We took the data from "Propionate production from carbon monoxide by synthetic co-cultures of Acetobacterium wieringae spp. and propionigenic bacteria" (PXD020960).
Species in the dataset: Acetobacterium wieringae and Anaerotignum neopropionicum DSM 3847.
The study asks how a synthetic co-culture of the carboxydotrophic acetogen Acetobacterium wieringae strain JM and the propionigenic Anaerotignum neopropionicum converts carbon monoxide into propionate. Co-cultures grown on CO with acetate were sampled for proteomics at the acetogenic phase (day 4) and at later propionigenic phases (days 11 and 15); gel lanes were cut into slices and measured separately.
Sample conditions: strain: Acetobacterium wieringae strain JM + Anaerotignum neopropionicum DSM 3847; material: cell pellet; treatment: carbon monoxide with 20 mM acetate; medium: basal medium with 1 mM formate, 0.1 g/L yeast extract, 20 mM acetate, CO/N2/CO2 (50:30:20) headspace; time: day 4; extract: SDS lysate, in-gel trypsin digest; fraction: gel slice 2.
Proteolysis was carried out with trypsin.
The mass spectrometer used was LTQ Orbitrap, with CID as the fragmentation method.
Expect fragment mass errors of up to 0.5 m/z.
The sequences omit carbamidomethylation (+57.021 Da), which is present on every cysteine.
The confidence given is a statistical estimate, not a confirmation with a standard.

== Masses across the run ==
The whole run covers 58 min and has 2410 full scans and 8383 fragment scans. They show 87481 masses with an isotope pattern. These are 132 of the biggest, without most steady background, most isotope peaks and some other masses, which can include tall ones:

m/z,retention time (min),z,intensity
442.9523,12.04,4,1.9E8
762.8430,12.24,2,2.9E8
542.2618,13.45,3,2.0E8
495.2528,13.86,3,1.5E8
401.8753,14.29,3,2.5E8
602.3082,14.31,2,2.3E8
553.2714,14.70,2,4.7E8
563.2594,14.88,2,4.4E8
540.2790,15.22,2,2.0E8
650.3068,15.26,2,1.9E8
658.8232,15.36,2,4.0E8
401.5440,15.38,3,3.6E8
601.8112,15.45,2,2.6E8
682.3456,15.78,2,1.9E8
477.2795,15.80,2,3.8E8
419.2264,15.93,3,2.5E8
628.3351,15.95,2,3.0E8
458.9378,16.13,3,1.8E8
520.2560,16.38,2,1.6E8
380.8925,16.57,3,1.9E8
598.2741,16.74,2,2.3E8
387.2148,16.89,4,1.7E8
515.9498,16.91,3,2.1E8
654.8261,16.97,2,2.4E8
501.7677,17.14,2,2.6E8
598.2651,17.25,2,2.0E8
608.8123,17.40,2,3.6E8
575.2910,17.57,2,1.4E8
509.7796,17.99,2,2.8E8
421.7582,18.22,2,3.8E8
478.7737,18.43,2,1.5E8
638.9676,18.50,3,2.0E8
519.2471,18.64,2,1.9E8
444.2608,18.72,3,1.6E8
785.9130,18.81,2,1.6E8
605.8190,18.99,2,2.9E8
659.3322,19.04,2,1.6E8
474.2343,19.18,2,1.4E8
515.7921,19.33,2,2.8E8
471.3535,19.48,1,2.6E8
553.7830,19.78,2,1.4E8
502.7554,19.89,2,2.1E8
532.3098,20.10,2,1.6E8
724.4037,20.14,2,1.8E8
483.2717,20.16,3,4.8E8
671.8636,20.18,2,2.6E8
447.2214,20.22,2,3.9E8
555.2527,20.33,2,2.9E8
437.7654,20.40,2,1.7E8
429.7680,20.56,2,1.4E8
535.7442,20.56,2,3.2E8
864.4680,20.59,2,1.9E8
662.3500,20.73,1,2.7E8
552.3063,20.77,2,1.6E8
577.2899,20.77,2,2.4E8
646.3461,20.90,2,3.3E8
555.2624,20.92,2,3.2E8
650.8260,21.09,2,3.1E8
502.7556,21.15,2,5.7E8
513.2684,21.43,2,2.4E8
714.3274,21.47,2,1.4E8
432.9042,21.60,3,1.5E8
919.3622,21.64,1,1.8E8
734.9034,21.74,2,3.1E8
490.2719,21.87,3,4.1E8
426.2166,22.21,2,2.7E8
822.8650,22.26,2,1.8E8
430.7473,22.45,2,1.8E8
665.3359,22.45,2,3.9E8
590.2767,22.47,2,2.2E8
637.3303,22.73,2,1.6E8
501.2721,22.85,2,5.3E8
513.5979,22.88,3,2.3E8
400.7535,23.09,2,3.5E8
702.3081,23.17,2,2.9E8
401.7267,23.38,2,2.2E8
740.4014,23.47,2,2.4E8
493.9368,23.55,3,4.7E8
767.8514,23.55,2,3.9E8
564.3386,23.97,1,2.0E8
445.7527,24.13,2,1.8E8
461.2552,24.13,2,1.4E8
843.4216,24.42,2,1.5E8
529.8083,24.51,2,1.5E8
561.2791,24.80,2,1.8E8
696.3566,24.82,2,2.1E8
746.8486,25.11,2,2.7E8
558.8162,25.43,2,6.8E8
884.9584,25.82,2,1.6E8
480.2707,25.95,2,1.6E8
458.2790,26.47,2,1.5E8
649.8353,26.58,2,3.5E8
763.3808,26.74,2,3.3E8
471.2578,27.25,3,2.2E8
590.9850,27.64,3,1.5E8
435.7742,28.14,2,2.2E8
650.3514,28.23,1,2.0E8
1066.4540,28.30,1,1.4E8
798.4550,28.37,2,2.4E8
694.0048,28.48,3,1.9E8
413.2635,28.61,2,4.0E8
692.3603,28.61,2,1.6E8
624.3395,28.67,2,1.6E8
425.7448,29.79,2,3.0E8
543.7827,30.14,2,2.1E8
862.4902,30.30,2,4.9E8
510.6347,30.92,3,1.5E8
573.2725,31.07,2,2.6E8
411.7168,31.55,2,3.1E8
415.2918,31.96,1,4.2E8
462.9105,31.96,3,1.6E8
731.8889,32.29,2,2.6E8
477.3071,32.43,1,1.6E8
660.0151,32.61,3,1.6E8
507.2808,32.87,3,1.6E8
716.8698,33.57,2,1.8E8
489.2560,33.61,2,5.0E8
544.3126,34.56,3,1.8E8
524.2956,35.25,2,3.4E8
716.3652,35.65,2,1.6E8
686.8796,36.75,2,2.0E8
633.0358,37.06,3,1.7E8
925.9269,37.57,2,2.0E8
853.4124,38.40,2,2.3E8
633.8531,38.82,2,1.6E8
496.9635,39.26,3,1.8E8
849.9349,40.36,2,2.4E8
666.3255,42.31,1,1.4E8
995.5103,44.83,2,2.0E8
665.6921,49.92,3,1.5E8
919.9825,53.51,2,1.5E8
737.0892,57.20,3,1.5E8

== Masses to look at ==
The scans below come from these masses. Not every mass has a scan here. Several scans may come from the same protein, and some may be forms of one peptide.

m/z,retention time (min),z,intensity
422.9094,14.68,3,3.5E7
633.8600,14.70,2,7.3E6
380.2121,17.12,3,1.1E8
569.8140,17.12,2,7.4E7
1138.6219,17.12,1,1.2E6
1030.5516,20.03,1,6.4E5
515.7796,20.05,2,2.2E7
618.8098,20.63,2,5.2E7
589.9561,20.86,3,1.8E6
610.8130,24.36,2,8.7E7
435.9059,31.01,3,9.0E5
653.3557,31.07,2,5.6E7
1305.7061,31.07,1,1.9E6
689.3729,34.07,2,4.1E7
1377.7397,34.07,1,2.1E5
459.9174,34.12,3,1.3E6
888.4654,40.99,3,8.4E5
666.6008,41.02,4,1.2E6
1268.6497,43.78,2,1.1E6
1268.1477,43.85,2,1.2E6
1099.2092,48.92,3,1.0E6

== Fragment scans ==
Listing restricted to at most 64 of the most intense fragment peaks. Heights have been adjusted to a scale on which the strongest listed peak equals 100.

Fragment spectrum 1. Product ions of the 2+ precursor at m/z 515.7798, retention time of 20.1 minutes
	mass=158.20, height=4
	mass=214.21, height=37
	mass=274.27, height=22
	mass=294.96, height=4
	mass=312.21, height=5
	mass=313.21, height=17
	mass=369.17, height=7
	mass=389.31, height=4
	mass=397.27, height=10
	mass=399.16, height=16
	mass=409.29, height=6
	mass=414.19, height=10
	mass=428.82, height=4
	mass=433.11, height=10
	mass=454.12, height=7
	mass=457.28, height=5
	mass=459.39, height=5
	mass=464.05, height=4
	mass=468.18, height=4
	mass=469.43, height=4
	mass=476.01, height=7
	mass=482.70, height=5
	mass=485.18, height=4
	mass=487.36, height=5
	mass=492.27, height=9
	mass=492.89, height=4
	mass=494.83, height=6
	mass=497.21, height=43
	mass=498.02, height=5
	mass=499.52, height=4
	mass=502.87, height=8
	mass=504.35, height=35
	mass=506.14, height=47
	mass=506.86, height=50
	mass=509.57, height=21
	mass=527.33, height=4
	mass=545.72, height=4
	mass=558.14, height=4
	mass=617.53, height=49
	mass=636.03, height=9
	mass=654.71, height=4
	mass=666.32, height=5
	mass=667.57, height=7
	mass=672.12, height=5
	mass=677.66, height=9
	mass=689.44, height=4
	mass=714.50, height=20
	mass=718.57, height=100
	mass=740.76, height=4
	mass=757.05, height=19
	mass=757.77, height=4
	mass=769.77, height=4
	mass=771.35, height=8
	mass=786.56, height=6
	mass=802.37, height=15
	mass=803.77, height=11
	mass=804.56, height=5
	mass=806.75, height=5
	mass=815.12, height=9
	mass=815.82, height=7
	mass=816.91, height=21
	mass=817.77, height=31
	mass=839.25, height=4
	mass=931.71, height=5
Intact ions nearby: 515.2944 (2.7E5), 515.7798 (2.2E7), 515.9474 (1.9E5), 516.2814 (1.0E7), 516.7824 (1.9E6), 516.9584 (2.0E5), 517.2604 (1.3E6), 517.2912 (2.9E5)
Peak annotations: 274.27 = y2 +VR, 389.31 = y3 +D, 504.35 = y4 +D, 617.53 = y5 +I, 718.57 = y6 +T, 817.77 = y7 +V, 931.71 = y8 +N, 214.21 = b2 +VN, 313.21 = b3 +V, 414.19 = b4 +T, 527.33 = b5 +I, 158.20 = y1-17, 487.36 = y4-17, 397.27 = b4-17, 509.57 = b5-18, 506.86 = parent-18^2+
Best match: VNVTIDDVR
Certainty: 0.99
Source protein: NADH-quinone oxidoreductase subunit NuoF (FXB42_01830, A0A5D0WX77)

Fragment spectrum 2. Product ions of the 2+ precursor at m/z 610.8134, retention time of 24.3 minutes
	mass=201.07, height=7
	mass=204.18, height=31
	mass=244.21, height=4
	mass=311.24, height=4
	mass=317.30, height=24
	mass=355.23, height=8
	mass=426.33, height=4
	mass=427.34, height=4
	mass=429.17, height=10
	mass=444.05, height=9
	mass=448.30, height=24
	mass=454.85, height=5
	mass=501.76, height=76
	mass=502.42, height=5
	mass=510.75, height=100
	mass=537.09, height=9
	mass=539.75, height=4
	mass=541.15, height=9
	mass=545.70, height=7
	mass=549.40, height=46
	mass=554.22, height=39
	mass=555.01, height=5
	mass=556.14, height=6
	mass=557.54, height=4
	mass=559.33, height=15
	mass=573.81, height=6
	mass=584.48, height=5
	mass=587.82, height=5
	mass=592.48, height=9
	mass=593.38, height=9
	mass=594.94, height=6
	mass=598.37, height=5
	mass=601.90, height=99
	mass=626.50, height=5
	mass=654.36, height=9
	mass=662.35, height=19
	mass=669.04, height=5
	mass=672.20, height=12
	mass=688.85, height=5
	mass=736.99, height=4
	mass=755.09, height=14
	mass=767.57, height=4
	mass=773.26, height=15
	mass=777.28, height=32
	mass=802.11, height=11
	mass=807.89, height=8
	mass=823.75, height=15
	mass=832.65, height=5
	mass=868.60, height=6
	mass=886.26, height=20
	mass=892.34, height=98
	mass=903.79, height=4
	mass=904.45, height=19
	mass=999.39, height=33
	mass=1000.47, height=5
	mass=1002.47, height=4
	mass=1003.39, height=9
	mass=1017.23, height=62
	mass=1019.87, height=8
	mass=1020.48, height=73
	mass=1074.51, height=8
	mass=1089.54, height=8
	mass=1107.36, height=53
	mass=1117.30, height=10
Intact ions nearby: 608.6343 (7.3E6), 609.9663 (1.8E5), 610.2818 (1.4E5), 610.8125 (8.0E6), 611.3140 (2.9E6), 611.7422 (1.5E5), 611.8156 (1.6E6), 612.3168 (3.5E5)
Peak annotations: 204.18 = y2 +GK, 317.30 = y3 +I, 448.30 = y4 +M, 549.40 = y5 +T, 662.35 = y6 +I, 777.28 = y7 +D, 892.34 = y8 +D, 1020.48 = y9 +Q, 510.75 = y9^2+, 1107.36 = y10 +S, 554.22 = y10^2+, 201.07 = b2 +IS, 444.05 = b4 +QD, 559.33 = b5 +D, 672.20 = b6 +I, 773.26 = b7 +T, 904.45 = b8 +M, 1017.23 = b9 +I, 1074.51 = b10 +G, 1002.47 = y9-18, 1003.39 = y9-17, 1089.54 = y10-18, 311.24 = b3-18, 426.33 = b4-18, 427.34 = b4-17, 541.15 = b5-18, 654.36 = b6-18, 886.26 = b8-18, 999.39 = b9-18, 601.90 = parent-18^2+
Best match: ISQDDITMIGK
Certainty: 0.50
Alternative assignments: ISQDDLTMIGK - 0.50
Source protein: NADH-quinone oxidoreductase subunit NuoF (FXB42_01830, A0A5D0WX77)

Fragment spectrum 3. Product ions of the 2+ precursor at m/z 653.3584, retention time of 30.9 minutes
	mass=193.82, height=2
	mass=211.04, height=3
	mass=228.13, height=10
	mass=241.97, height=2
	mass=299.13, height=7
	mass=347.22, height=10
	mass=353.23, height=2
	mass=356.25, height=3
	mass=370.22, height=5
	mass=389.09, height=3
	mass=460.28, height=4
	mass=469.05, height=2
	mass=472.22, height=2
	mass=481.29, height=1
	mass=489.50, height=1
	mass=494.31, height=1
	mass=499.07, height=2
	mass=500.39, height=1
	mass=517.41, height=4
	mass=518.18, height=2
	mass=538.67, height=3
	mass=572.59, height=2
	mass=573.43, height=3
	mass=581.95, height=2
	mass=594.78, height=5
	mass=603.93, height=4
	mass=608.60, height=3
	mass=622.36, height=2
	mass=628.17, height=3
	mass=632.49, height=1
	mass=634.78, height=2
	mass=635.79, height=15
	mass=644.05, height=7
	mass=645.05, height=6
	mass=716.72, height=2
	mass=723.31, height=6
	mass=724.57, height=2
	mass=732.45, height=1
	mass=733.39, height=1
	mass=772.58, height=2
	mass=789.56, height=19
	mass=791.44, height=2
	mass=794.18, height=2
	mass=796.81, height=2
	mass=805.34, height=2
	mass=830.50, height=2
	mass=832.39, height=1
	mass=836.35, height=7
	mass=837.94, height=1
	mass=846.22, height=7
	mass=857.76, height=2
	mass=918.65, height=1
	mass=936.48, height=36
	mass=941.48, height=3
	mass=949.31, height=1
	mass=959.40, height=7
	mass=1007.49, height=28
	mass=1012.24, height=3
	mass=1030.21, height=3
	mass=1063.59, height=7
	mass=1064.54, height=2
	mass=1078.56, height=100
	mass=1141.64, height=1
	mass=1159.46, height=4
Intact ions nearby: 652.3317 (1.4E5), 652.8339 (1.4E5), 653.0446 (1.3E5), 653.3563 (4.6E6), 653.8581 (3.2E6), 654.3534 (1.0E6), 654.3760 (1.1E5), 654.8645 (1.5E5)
Peak annotations: 347.22 = y3 +AEK, 460.28 = y4 +I, 573.43 = y5 +I, 789.56 = y7 +ES, 936.48 = y8 +F, 1007.49 = y9 +A, 1078.56 = y10 +A, 603.93 = y11^2+ +Q, 228.13 = b2 +VQ, 299.13 = b3 +A, 370.22 = b4 +A, 959.40 = b9, 1159.46 = b11 +AE, 594.78 = y11-18^2+, 211.04 = b2-17, 941.48 = b9-18
Best match: VQAAFESIIAEK
Certainty: 0.99
Source protein: NADH-quinone oxidoreductase subunit NuoF (FXB42_01830, A0A5D0WX77)

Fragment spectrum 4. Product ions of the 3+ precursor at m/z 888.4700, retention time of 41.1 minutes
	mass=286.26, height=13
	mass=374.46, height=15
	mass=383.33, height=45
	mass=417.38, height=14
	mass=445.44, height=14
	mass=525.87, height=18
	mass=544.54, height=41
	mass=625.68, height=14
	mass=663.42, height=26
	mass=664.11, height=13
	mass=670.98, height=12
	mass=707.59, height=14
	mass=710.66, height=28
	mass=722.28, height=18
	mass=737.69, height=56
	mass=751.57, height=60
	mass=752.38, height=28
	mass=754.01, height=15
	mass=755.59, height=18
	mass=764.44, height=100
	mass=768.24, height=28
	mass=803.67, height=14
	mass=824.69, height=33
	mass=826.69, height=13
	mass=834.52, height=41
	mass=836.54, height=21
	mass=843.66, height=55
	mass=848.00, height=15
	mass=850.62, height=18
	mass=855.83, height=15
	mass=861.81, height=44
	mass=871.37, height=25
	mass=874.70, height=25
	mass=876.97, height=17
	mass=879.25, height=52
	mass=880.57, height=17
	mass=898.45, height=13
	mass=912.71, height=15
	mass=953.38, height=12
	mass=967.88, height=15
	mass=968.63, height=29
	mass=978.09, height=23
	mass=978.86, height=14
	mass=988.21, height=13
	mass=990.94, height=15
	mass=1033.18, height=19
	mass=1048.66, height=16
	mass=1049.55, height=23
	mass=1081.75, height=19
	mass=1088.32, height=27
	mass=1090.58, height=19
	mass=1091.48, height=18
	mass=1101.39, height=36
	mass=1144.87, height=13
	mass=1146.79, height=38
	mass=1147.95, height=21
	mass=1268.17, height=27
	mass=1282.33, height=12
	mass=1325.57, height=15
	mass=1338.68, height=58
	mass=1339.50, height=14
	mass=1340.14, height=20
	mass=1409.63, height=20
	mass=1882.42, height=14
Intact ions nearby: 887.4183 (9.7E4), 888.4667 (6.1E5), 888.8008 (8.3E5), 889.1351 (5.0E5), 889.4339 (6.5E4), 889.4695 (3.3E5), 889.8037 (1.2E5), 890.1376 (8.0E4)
Peak annotations: 374.46 = y3 +ARK, 445.44 = y4 +A, 544.54 = y5 +V, 707.59 = y6 +Y, 764.44 = y7 +G, 879.25 = y8 +D, 1049.55 = y10 +AV, 1325.57 = y12 +YL, 663.42 = y12^2+, 1033.18 = y18^2+, 1146.79 = y20^2+ +IN, 850.62 = y23^3+ +SGL, 1338.68 = b12, 751.57 = b13^2+ +Y, 843.66 = b15^2+ +LA, 286.26 = y2-17, 834.52 = b15-18^2+, 1101.39 = b20-18^2+ or b20-17^2+, 1339.50 = b12 isotope
Best match: NSGLINPERIEDYLAVDGYVAARK
Certainty: 0.99
Source protein: NADH-quinone oxidoreductase subunit NuoF (FXB42_01830, A0A5D0WX77)

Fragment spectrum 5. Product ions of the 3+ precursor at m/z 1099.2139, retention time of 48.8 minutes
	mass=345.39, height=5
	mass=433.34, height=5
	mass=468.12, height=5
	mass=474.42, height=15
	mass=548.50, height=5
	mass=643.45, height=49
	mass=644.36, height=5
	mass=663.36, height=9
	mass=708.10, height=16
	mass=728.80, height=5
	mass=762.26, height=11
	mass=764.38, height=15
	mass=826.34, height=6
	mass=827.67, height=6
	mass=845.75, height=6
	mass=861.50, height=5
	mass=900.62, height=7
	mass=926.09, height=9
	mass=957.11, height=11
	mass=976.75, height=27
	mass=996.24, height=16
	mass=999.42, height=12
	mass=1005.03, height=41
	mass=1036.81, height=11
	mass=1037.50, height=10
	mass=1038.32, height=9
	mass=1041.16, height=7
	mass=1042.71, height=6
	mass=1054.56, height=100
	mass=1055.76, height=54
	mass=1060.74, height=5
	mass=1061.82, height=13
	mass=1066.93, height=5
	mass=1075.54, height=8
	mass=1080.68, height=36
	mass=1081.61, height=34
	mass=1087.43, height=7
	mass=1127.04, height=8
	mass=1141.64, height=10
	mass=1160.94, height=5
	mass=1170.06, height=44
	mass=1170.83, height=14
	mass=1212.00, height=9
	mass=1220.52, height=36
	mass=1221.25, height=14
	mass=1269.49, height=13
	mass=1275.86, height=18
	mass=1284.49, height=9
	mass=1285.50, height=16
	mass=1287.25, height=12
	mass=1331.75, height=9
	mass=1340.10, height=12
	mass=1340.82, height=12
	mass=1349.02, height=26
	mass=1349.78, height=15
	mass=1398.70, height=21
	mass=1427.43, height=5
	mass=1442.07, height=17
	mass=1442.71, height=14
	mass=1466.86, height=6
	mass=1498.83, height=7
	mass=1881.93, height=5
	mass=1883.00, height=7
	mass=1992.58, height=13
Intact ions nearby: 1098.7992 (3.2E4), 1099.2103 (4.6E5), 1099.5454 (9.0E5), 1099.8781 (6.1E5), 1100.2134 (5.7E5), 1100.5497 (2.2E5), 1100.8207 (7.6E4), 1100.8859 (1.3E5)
Peak annotations: 433.34 = y4, 548.50 = y5 +D, 663.36 = y6 +D, 762.26 = y7 +V, 861.50 = y8 +V, 1075.54 = y10 +VD, 1285.50 = y12 +PI, 643.45 = y12^2+, 764.38 = y14^2+ +LE, 845.75 = y15^2+ +Y, 926.09 = y16^2+ +C, 976.75 = y17^2+ +T, 1005.03 = y18^2+ +G, 1061.82 = y19^2+ +I, 1141.64 = y20^2+ +C, 1170.06 = y21^2+ +G, 1220.52 = y22^2+ +T, 1284.49 = y23^2+ +Q, 1349.02 = y24^2+ +E, 1398.70 = y25^2+ +V, 1442.07 = y26^2+ +S, 1498.83 = y27^2+ +L, 1042.71 = y28^3+ +E, 1080.68 = y29^3+ +L, 1881.93 = b17, 1054.56 = b19^2+ +EP, 1275.86 = y23-18^2+, 1340.10 = y24-18^2+, 1269.49 = b12-18, 708.10 = y13^2+ or y19^3+, 1212.00 = y22-18^2+ or y22-17^2+, 1883.00 = b17 isotope
Best match: GLELSVEQTGCIGTCYLEPIVDVVDDTGKK
Certainty: 0.99
Source protein: NADH-quinone oxidoreductase subunit NuoF (FXB42_01830, A0A5D0WX77)

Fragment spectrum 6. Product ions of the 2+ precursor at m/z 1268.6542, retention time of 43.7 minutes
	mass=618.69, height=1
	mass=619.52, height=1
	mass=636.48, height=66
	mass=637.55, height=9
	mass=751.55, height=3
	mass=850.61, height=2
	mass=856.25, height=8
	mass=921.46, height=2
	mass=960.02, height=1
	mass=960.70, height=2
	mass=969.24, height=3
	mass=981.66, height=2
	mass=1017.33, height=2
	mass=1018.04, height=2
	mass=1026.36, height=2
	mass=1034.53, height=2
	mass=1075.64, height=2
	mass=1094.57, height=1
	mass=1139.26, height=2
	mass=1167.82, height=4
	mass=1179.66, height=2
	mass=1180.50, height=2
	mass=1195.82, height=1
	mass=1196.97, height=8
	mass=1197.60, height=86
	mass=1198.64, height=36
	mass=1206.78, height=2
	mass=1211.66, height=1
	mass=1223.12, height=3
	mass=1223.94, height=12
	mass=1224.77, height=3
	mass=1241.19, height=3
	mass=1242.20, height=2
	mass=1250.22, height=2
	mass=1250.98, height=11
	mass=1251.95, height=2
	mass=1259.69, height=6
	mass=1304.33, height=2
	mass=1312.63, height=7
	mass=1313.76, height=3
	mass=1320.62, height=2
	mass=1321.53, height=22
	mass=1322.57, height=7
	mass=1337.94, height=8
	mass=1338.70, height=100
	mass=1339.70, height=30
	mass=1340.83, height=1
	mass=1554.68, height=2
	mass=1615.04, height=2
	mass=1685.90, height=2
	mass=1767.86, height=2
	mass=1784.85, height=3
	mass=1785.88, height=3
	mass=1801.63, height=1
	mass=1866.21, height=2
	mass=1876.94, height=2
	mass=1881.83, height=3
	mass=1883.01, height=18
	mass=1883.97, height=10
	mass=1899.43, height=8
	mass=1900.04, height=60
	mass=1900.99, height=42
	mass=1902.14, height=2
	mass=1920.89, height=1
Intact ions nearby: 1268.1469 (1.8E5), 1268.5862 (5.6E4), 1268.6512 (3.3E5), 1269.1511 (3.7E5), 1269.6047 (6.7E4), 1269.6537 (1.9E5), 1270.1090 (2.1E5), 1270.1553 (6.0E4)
Peak annotations: 636.48 = y6, 751.55 = y7 +D, 850.61 = y8 +V, 921.46 = y9 +A, 1197.60 = y11 +YL, 1312.63 = y12 +D, 856.25 = y15^2+ +RIE, 969.24 = y17^2+ +PE, 1167.82 = y21^2+, 981.66 = b9, 1223.94 = b11 +IE, 1338.70 = b12 +D, 1685.90 = b15 +YLA, 1784.85 = b16 +V, 1900.04 = b17 +D, 1206.78 = b11-17, 1321.53 = b12-17, 1881.83 = b17-18, 1883.01 = b17-17, 637.55 = y6 isotope, 1198.64 = y11 isotope, 1224.77 = b11 isotope, 1313.76 = y12 isotope, 1322.57 = b12-17 isotope, 1339.70 = b12 isotope, 1785.88 = b16 isotope, 1883.97 = b17-17 isotope, 1900.99 = b17 isotope
Best match: NSGLINPERIEDYLAVDGYVAAR selected as M+1
Certainty: 0.99
Source protein: NADH-quinone oxidoreductase subunit NuoF (FXB42_01830, A0A5D0WX77)

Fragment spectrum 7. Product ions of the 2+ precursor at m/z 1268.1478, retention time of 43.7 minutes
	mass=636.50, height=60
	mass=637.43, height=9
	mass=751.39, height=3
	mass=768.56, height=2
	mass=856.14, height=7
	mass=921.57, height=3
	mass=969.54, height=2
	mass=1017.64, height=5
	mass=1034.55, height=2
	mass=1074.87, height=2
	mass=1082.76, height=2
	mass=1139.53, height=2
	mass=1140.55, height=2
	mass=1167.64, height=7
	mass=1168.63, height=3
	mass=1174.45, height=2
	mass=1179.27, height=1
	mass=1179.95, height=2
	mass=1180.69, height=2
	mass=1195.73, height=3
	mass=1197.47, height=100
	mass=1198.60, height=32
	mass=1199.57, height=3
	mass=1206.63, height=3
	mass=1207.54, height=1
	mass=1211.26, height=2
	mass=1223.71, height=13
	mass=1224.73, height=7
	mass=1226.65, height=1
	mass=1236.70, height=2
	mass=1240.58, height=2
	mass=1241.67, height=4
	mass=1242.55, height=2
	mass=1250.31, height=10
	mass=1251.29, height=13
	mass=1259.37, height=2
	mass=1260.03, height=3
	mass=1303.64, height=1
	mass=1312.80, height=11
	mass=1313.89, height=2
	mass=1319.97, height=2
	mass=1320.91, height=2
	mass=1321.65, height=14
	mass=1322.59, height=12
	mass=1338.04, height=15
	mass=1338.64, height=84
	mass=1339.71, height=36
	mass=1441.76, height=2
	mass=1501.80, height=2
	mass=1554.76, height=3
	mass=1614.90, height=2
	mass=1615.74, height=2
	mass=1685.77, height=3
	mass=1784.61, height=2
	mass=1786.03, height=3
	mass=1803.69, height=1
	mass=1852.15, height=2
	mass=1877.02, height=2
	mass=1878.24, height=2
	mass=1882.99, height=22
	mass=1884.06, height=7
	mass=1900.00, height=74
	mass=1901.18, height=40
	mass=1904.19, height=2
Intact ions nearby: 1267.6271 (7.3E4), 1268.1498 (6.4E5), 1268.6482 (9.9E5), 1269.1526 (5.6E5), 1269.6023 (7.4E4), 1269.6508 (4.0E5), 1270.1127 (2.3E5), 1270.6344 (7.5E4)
Against scan 4, this peptide measures about 128.11 Da lighter. Recurring here: that scan's b12. Moved by the same mass: scan 4's y7 to 636.50 (y6 here), y8 to 751.39 (y7 here), y10 to 921.57 (y9 here), y12 to 1197.47 (y11 here).
Peak annotations: 636.50 = y6, 751.39 = y7 +D, 921.57 = y9 +AV, 1197.47 = y11 +YL, 1312.80 = y12 +D, 1554.76 = y14 +IE, 856.14 = y15^2+ +R, 1167.64 = y21^2+, 1211.26 = y22^2+ +S, 1223.71 = b11, 1338.64 = b12 +D, 1501.80 = b13 +Y, 1614.90 = b14 +L, 1685.77 = b15 +A, 1900.00 = b17 +VD, 1180.69 = y11-17, 1206.63 = b11-17, 1321.65 = b12-17, 1882.99 = b17-17, 1195.73 = a11, 1259.37 = parent-18^2+, 637.43 = y6 isotope, 1198.60 = y11 isotope, 1207.54 = b11-17 isotope, 1224.73 = b11 isotope, 1313.89 = y12 isotope, 1322.59 = b12-17 isotope, 1339.71 = b12 isotope, 1884.06 = b17-17 isotope, 1901.18 = b17 isotope
Best match: NSGLINPERIEDYLAVDGYVAAR
Certainty: 0.99
Source protein: NADH-quinone oxidoreductase subunit NuoF (FXB42_01830, A0A5D0WX77)

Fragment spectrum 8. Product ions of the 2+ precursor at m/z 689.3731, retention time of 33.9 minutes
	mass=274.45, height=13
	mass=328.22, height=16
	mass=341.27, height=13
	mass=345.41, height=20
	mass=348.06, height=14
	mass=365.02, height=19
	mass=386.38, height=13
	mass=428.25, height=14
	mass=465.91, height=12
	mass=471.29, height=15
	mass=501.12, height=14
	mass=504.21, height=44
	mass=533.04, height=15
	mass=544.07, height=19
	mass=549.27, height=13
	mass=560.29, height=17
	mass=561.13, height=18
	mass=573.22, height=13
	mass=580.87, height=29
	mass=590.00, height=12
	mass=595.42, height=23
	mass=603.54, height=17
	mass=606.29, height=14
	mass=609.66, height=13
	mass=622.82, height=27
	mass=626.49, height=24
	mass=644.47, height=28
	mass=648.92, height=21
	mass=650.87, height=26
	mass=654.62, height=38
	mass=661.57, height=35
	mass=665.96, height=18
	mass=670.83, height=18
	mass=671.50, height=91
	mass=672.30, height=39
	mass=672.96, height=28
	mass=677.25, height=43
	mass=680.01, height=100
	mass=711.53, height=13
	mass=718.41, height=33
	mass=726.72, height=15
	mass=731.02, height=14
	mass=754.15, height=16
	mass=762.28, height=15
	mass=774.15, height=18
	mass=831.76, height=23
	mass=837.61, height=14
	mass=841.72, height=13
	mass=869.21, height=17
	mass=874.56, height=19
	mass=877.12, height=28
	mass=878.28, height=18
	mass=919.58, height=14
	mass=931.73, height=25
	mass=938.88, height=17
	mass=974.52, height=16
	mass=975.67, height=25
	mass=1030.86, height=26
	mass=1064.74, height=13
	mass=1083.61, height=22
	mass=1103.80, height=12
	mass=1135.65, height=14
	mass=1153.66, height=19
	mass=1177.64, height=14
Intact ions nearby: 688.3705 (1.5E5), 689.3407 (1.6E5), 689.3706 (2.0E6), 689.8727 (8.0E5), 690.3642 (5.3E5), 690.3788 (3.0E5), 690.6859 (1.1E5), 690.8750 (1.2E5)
Against scan 1, the neutral mass is about 347.19 Da heavier. The peaks in common include that scan's y2, y4, y6 and y8. Moved by the same mass: that scan's b5 to 874.56 (b8 here).
Peak annotations: 274.45 = y2 +VR, 504.21 = y4 +DD, 718.41 = y6 +TI, 931.73 = y8 +NV, 1030.86 = y9 +V, 1177.64 = y10 +F, 874.56 = b8, 680.01 = parent-18^2+
Best match: VTFVNVTIDDVR
Certainty: 0.99
Source protein: NADH-quinone oxidoreductase subunit NuoF (FXB42_01830, A0A5D0WX77)

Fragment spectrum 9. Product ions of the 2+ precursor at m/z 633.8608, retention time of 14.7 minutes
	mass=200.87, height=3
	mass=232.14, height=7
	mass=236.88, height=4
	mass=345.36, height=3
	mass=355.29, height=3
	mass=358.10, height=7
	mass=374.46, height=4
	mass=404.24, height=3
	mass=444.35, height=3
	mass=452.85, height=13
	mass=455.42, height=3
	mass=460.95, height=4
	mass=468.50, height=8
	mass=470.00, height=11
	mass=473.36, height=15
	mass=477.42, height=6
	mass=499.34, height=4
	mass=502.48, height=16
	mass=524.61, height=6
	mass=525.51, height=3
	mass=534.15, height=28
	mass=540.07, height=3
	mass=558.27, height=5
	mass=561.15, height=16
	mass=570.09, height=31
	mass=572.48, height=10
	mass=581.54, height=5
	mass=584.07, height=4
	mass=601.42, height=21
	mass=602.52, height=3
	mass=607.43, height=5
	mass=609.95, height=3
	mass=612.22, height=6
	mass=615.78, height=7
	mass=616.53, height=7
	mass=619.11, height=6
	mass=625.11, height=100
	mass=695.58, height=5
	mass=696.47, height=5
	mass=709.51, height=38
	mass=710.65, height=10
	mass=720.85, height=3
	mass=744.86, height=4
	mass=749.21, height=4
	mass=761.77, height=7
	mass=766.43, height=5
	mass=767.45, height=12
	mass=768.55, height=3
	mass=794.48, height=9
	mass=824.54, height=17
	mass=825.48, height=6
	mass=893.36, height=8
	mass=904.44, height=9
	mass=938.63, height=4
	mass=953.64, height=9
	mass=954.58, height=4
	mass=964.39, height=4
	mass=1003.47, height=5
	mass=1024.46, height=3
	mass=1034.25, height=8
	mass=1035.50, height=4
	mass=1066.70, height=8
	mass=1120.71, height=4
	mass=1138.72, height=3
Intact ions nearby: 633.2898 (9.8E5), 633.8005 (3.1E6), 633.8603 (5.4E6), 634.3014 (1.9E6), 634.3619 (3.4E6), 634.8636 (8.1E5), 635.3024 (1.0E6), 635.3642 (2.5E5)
Peak annotations: 374.46 = y3 +ARK, 473.36 = y4 +V, 572.48 = y5 +V, 709.51 = y6 +H, 355.29 = y6^2+, 824.54 = y7 +D, 953.64 = y8 +E, 477.42 = y8^2+, 1066.70 = y9 +I, 534.15 = y9^2+, 558.27 = b5, 794.48 = b7 +HV, 1120.71 = b10 +VAR, 561.15 = b10^2+, 455.42 = y4-18, 468.50 = y8-18^2+, 766.43 = a7, 625.11 = parent-18^2+, 710.65 = y6 isotope, 825.48 = y7 isotope, 954.58 = y8 isotope
Best match: SIIEDHVVARK
Certainty: 0.99
Source protein: NADH-quinone oxidoreductase subunit NuoF (FXB42_01830, A0A5D0WX77)

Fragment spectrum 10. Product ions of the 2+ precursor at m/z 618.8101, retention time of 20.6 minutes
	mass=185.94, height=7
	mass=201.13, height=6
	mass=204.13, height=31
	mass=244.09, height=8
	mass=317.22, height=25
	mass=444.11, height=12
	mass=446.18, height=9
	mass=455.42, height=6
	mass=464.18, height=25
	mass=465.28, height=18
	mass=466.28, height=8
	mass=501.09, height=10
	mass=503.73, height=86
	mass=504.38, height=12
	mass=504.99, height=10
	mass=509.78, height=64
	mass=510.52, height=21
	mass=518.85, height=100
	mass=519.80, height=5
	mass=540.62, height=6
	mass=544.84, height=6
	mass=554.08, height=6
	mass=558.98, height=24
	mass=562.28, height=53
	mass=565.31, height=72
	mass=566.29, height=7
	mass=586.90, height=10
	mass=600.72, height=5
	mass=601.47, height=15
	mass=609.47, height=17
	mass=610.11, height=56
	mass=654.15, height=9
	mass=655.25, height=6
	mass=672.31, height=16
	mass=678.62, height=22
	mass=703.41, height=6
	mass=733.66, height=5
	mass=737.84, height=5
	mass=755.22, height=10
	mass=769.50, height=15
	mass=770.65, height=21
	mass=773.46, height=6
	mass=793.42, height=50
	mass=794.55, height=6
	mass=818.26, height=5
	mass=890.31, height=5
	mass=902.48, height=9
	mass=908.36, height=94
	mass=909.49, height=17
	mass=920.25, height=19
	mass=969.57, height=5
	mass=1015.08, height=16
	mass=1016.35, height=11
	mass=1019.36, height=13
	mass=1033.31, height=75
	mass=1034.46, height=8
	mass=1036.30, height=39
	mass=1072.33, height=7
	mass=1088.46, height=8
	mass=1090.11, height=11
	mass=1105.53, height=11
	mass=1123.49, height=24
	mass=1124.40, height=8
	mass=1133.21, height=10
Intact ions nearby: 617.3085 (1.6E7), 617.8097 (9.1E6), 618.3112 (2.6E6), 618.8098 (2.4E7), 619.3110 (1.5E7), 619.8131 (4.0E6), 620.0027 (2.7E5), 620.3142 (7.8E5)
Peak annotations: 204.13 = y2 +GK, 317.22 = y3 +I, 464.18 = y4 +M(ox), 565.31 = y5 +T, 793.42 = y7 +DI, 908.36 = y8 +D, 1036.30 = y9 +Q, 518.85 = y9^2+, 1123.49 = y10 +S, 562.28 = y10^2+, 201.13 = b2 +IS, 444.11 = b4 +QD, 672.31 = b6 +DI, 773.46 = b7 +T, 920.25 = b8 +M(ox), 1033.31 = b9 +I, 446.18 = y4-18, 890.31 = y8-18, 1105.53 = y10-18, 755.22 = b7-18, 1016.35 = b9-17, 1072.33 = b10-18, 610.11 = parent-18^2+, 566.29 = y5 isotope, 794.55 = y7 isotope, 909.49 = y8 isotope, 1034.46 = b9 isotope, 1124.40 = y10 isotope
Best match: ISQDDITM(ox)IGK
Certainty: 0.50
Alternative assignments: ISQDDLTM(ox)IGK - 0.50
Source protein: NADH-quinone oxidoreductase subunit NuoF (FXB42_01830, A0A5D0WX77)

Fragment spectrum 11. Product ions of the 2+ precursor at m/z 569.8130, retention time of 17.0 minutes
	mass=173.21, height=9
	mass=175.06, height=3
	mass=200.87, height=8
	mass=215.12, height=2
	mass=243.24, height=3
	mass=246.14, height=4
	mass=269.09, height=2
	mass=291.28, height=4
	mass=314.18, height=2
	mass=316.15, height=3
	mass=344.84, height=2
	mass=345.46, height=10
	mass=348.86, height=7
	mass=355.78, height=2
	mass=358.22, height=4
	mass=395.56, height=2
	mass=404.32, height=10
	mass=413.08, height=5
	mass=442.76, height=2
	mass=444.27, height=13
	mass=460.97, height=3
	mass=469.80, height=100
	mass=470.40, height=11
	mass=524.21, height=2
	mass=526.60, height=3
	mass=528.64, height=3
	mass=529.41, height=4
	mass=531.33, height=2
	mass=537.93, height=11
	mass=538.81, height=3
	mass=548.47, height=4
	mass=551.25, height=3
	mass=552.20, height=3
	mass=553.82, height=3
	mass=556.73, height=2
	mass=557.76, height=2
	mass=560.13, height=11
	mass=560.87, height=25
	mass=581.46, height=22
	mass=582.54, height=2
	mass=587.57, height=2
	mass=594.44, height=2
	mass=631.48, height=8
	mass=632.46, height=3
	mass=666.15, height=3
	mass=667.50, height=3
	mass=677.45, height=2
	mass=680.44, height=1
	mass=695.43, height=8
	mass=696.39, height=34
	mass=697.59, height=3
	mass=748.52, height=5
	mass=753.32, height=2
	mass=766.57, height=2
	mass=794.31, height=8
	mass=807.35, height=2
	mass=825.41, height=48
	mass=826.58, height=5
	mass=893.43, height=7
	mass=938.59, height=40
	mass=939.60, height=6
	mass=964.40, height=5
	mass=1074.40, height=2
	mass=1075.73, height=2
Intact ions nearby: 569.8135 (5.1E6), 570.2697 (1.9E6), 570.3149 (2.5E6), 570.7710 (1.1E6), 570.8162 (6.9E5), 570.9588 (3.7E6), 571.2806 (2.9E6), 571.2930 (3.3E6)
Relative to scan 9, this peptide measures about 128.10 Da lighter. Shared peaks include that scan's b7. Shifted by that mass, divided by the ion's charge: that scan's y3 to 246.14 (y2 here), y4 to 345.46 (y3 here), y5 to 444.27 (y4 here), y6 to 581.46 (y5 here), y6^2+ to 291.28 (y5^2+ here).
Peak annotations: 175.06 = y1 +R, 246.14 = y2 +A, 345.46 = y3 +V, 444.27 = y4 +V, 581.46 = y5 +H, 291.28 = y5^2+, 696.39 = y6 +D, 825.41 = y7 +E, 938.59 = y8 +I, 469.80 = y8^2+, 200.87 = b2 +SI, 314.18 = b3 +I, 695.43 = b6 +EDH, 794.31 = b7 +V, 893.43 = b8 +V, 964.40 = b9 +A, 807.35 = y7-18, 404.32 = y7-18^2+, 677.45 = b6-18, 173.21 = a2, 560.87 = parent-18^2+, 582.54 = y5 isotope, 697.59 = y6 isotope, 826.58 = y7 isotope, 939.60 = y8 isotope
Best match: SIIEDHVVAR
Certainty: 0.99
Source protein: NADH-quinone oxidoreductase subunit NuoF (FXB42_01830, A0A5D0WX77)

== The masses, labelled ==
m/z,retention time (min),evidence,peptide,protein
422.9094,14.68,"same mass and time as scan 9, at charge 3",SIIEDHVVARK,NADH-quinone oxidoreductase subunit NuoF (A0A5D0WX77)
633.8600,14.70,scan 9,SIIEDHVVARK,NADH-quinone oxidoreductase subunit NuoF (A0A5D0WX77)
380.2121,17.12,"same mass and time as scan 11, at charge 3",SIIEDHVVAR,NADH-quinone oxidoreductase subunit NuoF (A0A5D0WX77)
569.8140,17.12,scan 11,SIIEDHVVAR,NADH-quinone oxidoreductase subunit NuoF (A0A5D0WX77)
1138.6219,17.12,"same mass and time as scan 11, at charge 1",SIIEDHVVAR,NADH-quinone oxidoreductase subunit NuoF (A0A5D0WX77)
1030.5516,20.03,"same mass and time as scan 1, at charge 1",VNVTIDDVR,NADH-quinone oxidoreductase subunit NuoF (A0A5D0WX77)
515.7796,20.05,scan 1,VNVTIDDVR,NADH-quinone oxidoreductase subunit NuoF (A0A5D0WX77)
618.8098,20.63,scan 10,ISQDDITM(ox)IGK (I or L uncertain),NADH-quinone oxidoreductase subunit NuoF (A0A5D0WX77)
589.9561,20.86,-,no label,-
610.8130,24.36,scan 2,ISQDDITMIGK (I or L uncertain),NADH-quinone oxidoreductase subunit NuoF (A0A5D0WX77)
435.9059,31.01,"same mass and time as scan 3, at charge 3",VQAAFESIIAEK,NADH-quinone oxidoreductase subunit NuoF (A0A5D0WX77)
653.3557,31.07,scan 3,VQAAFESIIAEK,NADH-quinone oxidoreductase subunit NuoF (A0A5D0WX77)
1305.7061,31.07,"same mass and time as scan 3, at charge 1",VQAAFESIIAEK,NADH-quinone oxidoreductase subunit NuoF (A0A5D0WX77)
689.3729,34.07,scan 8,VTFVNVTIDDVR,NADH-quinone oxidoreductase subunit NuoF (A0A5D0WX77)
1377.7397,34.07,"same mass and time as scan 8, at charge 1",VTFVNVTIDDVR,NADH-quinone oxidoreductase subunit NuoF (A0A5D0WX77)
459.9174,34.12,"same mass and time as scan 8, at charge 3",VTFVNVTIDDVR,NADH-quinone oxidoreductase subunit NuoF (A0A5D0WX77)
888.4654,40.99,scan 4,NSGLINPERIEDYLAVDGYVAARK,NADH-quinone oxidoreductase subunit NuoF (A0A5D0WX77)
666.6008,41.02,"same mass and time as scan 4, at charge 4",NSGLINPERIEDYLAVDGYVAARK,NADH-quinone oxidoreductase subunit NuoF (A0A5D0WX77)
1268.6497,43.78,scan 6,NSGLINPERIEDYLAVDGYVAAR selected as M+1,NADH-quinone oxidoreductase subunit NuoF (A0A5D0WX77)
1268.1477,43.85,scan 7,NSGLINPERIEDYLAVDGYVAAR,NADH-quinone oxidoreductase subunit NuoF (A0A5D0WX77)
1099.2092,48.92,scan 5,GLELSVEQTGCIGTCYLEPIVDVVDDTGKK,NADH-quinone oxidoreductase subunit NuoF (A0A5D0WX77)

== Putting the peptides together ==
- Scans 1, 2, 3, 4, 5, 6, 7, 8, 9, 10 and 11: 9 peptides of NADH-quinone oxidoreductase subunit NuoF (FXB42_01830, A0A5D0WX77). These scans cover residues 19-83, 90-100 and 108-131 of its 583 residues.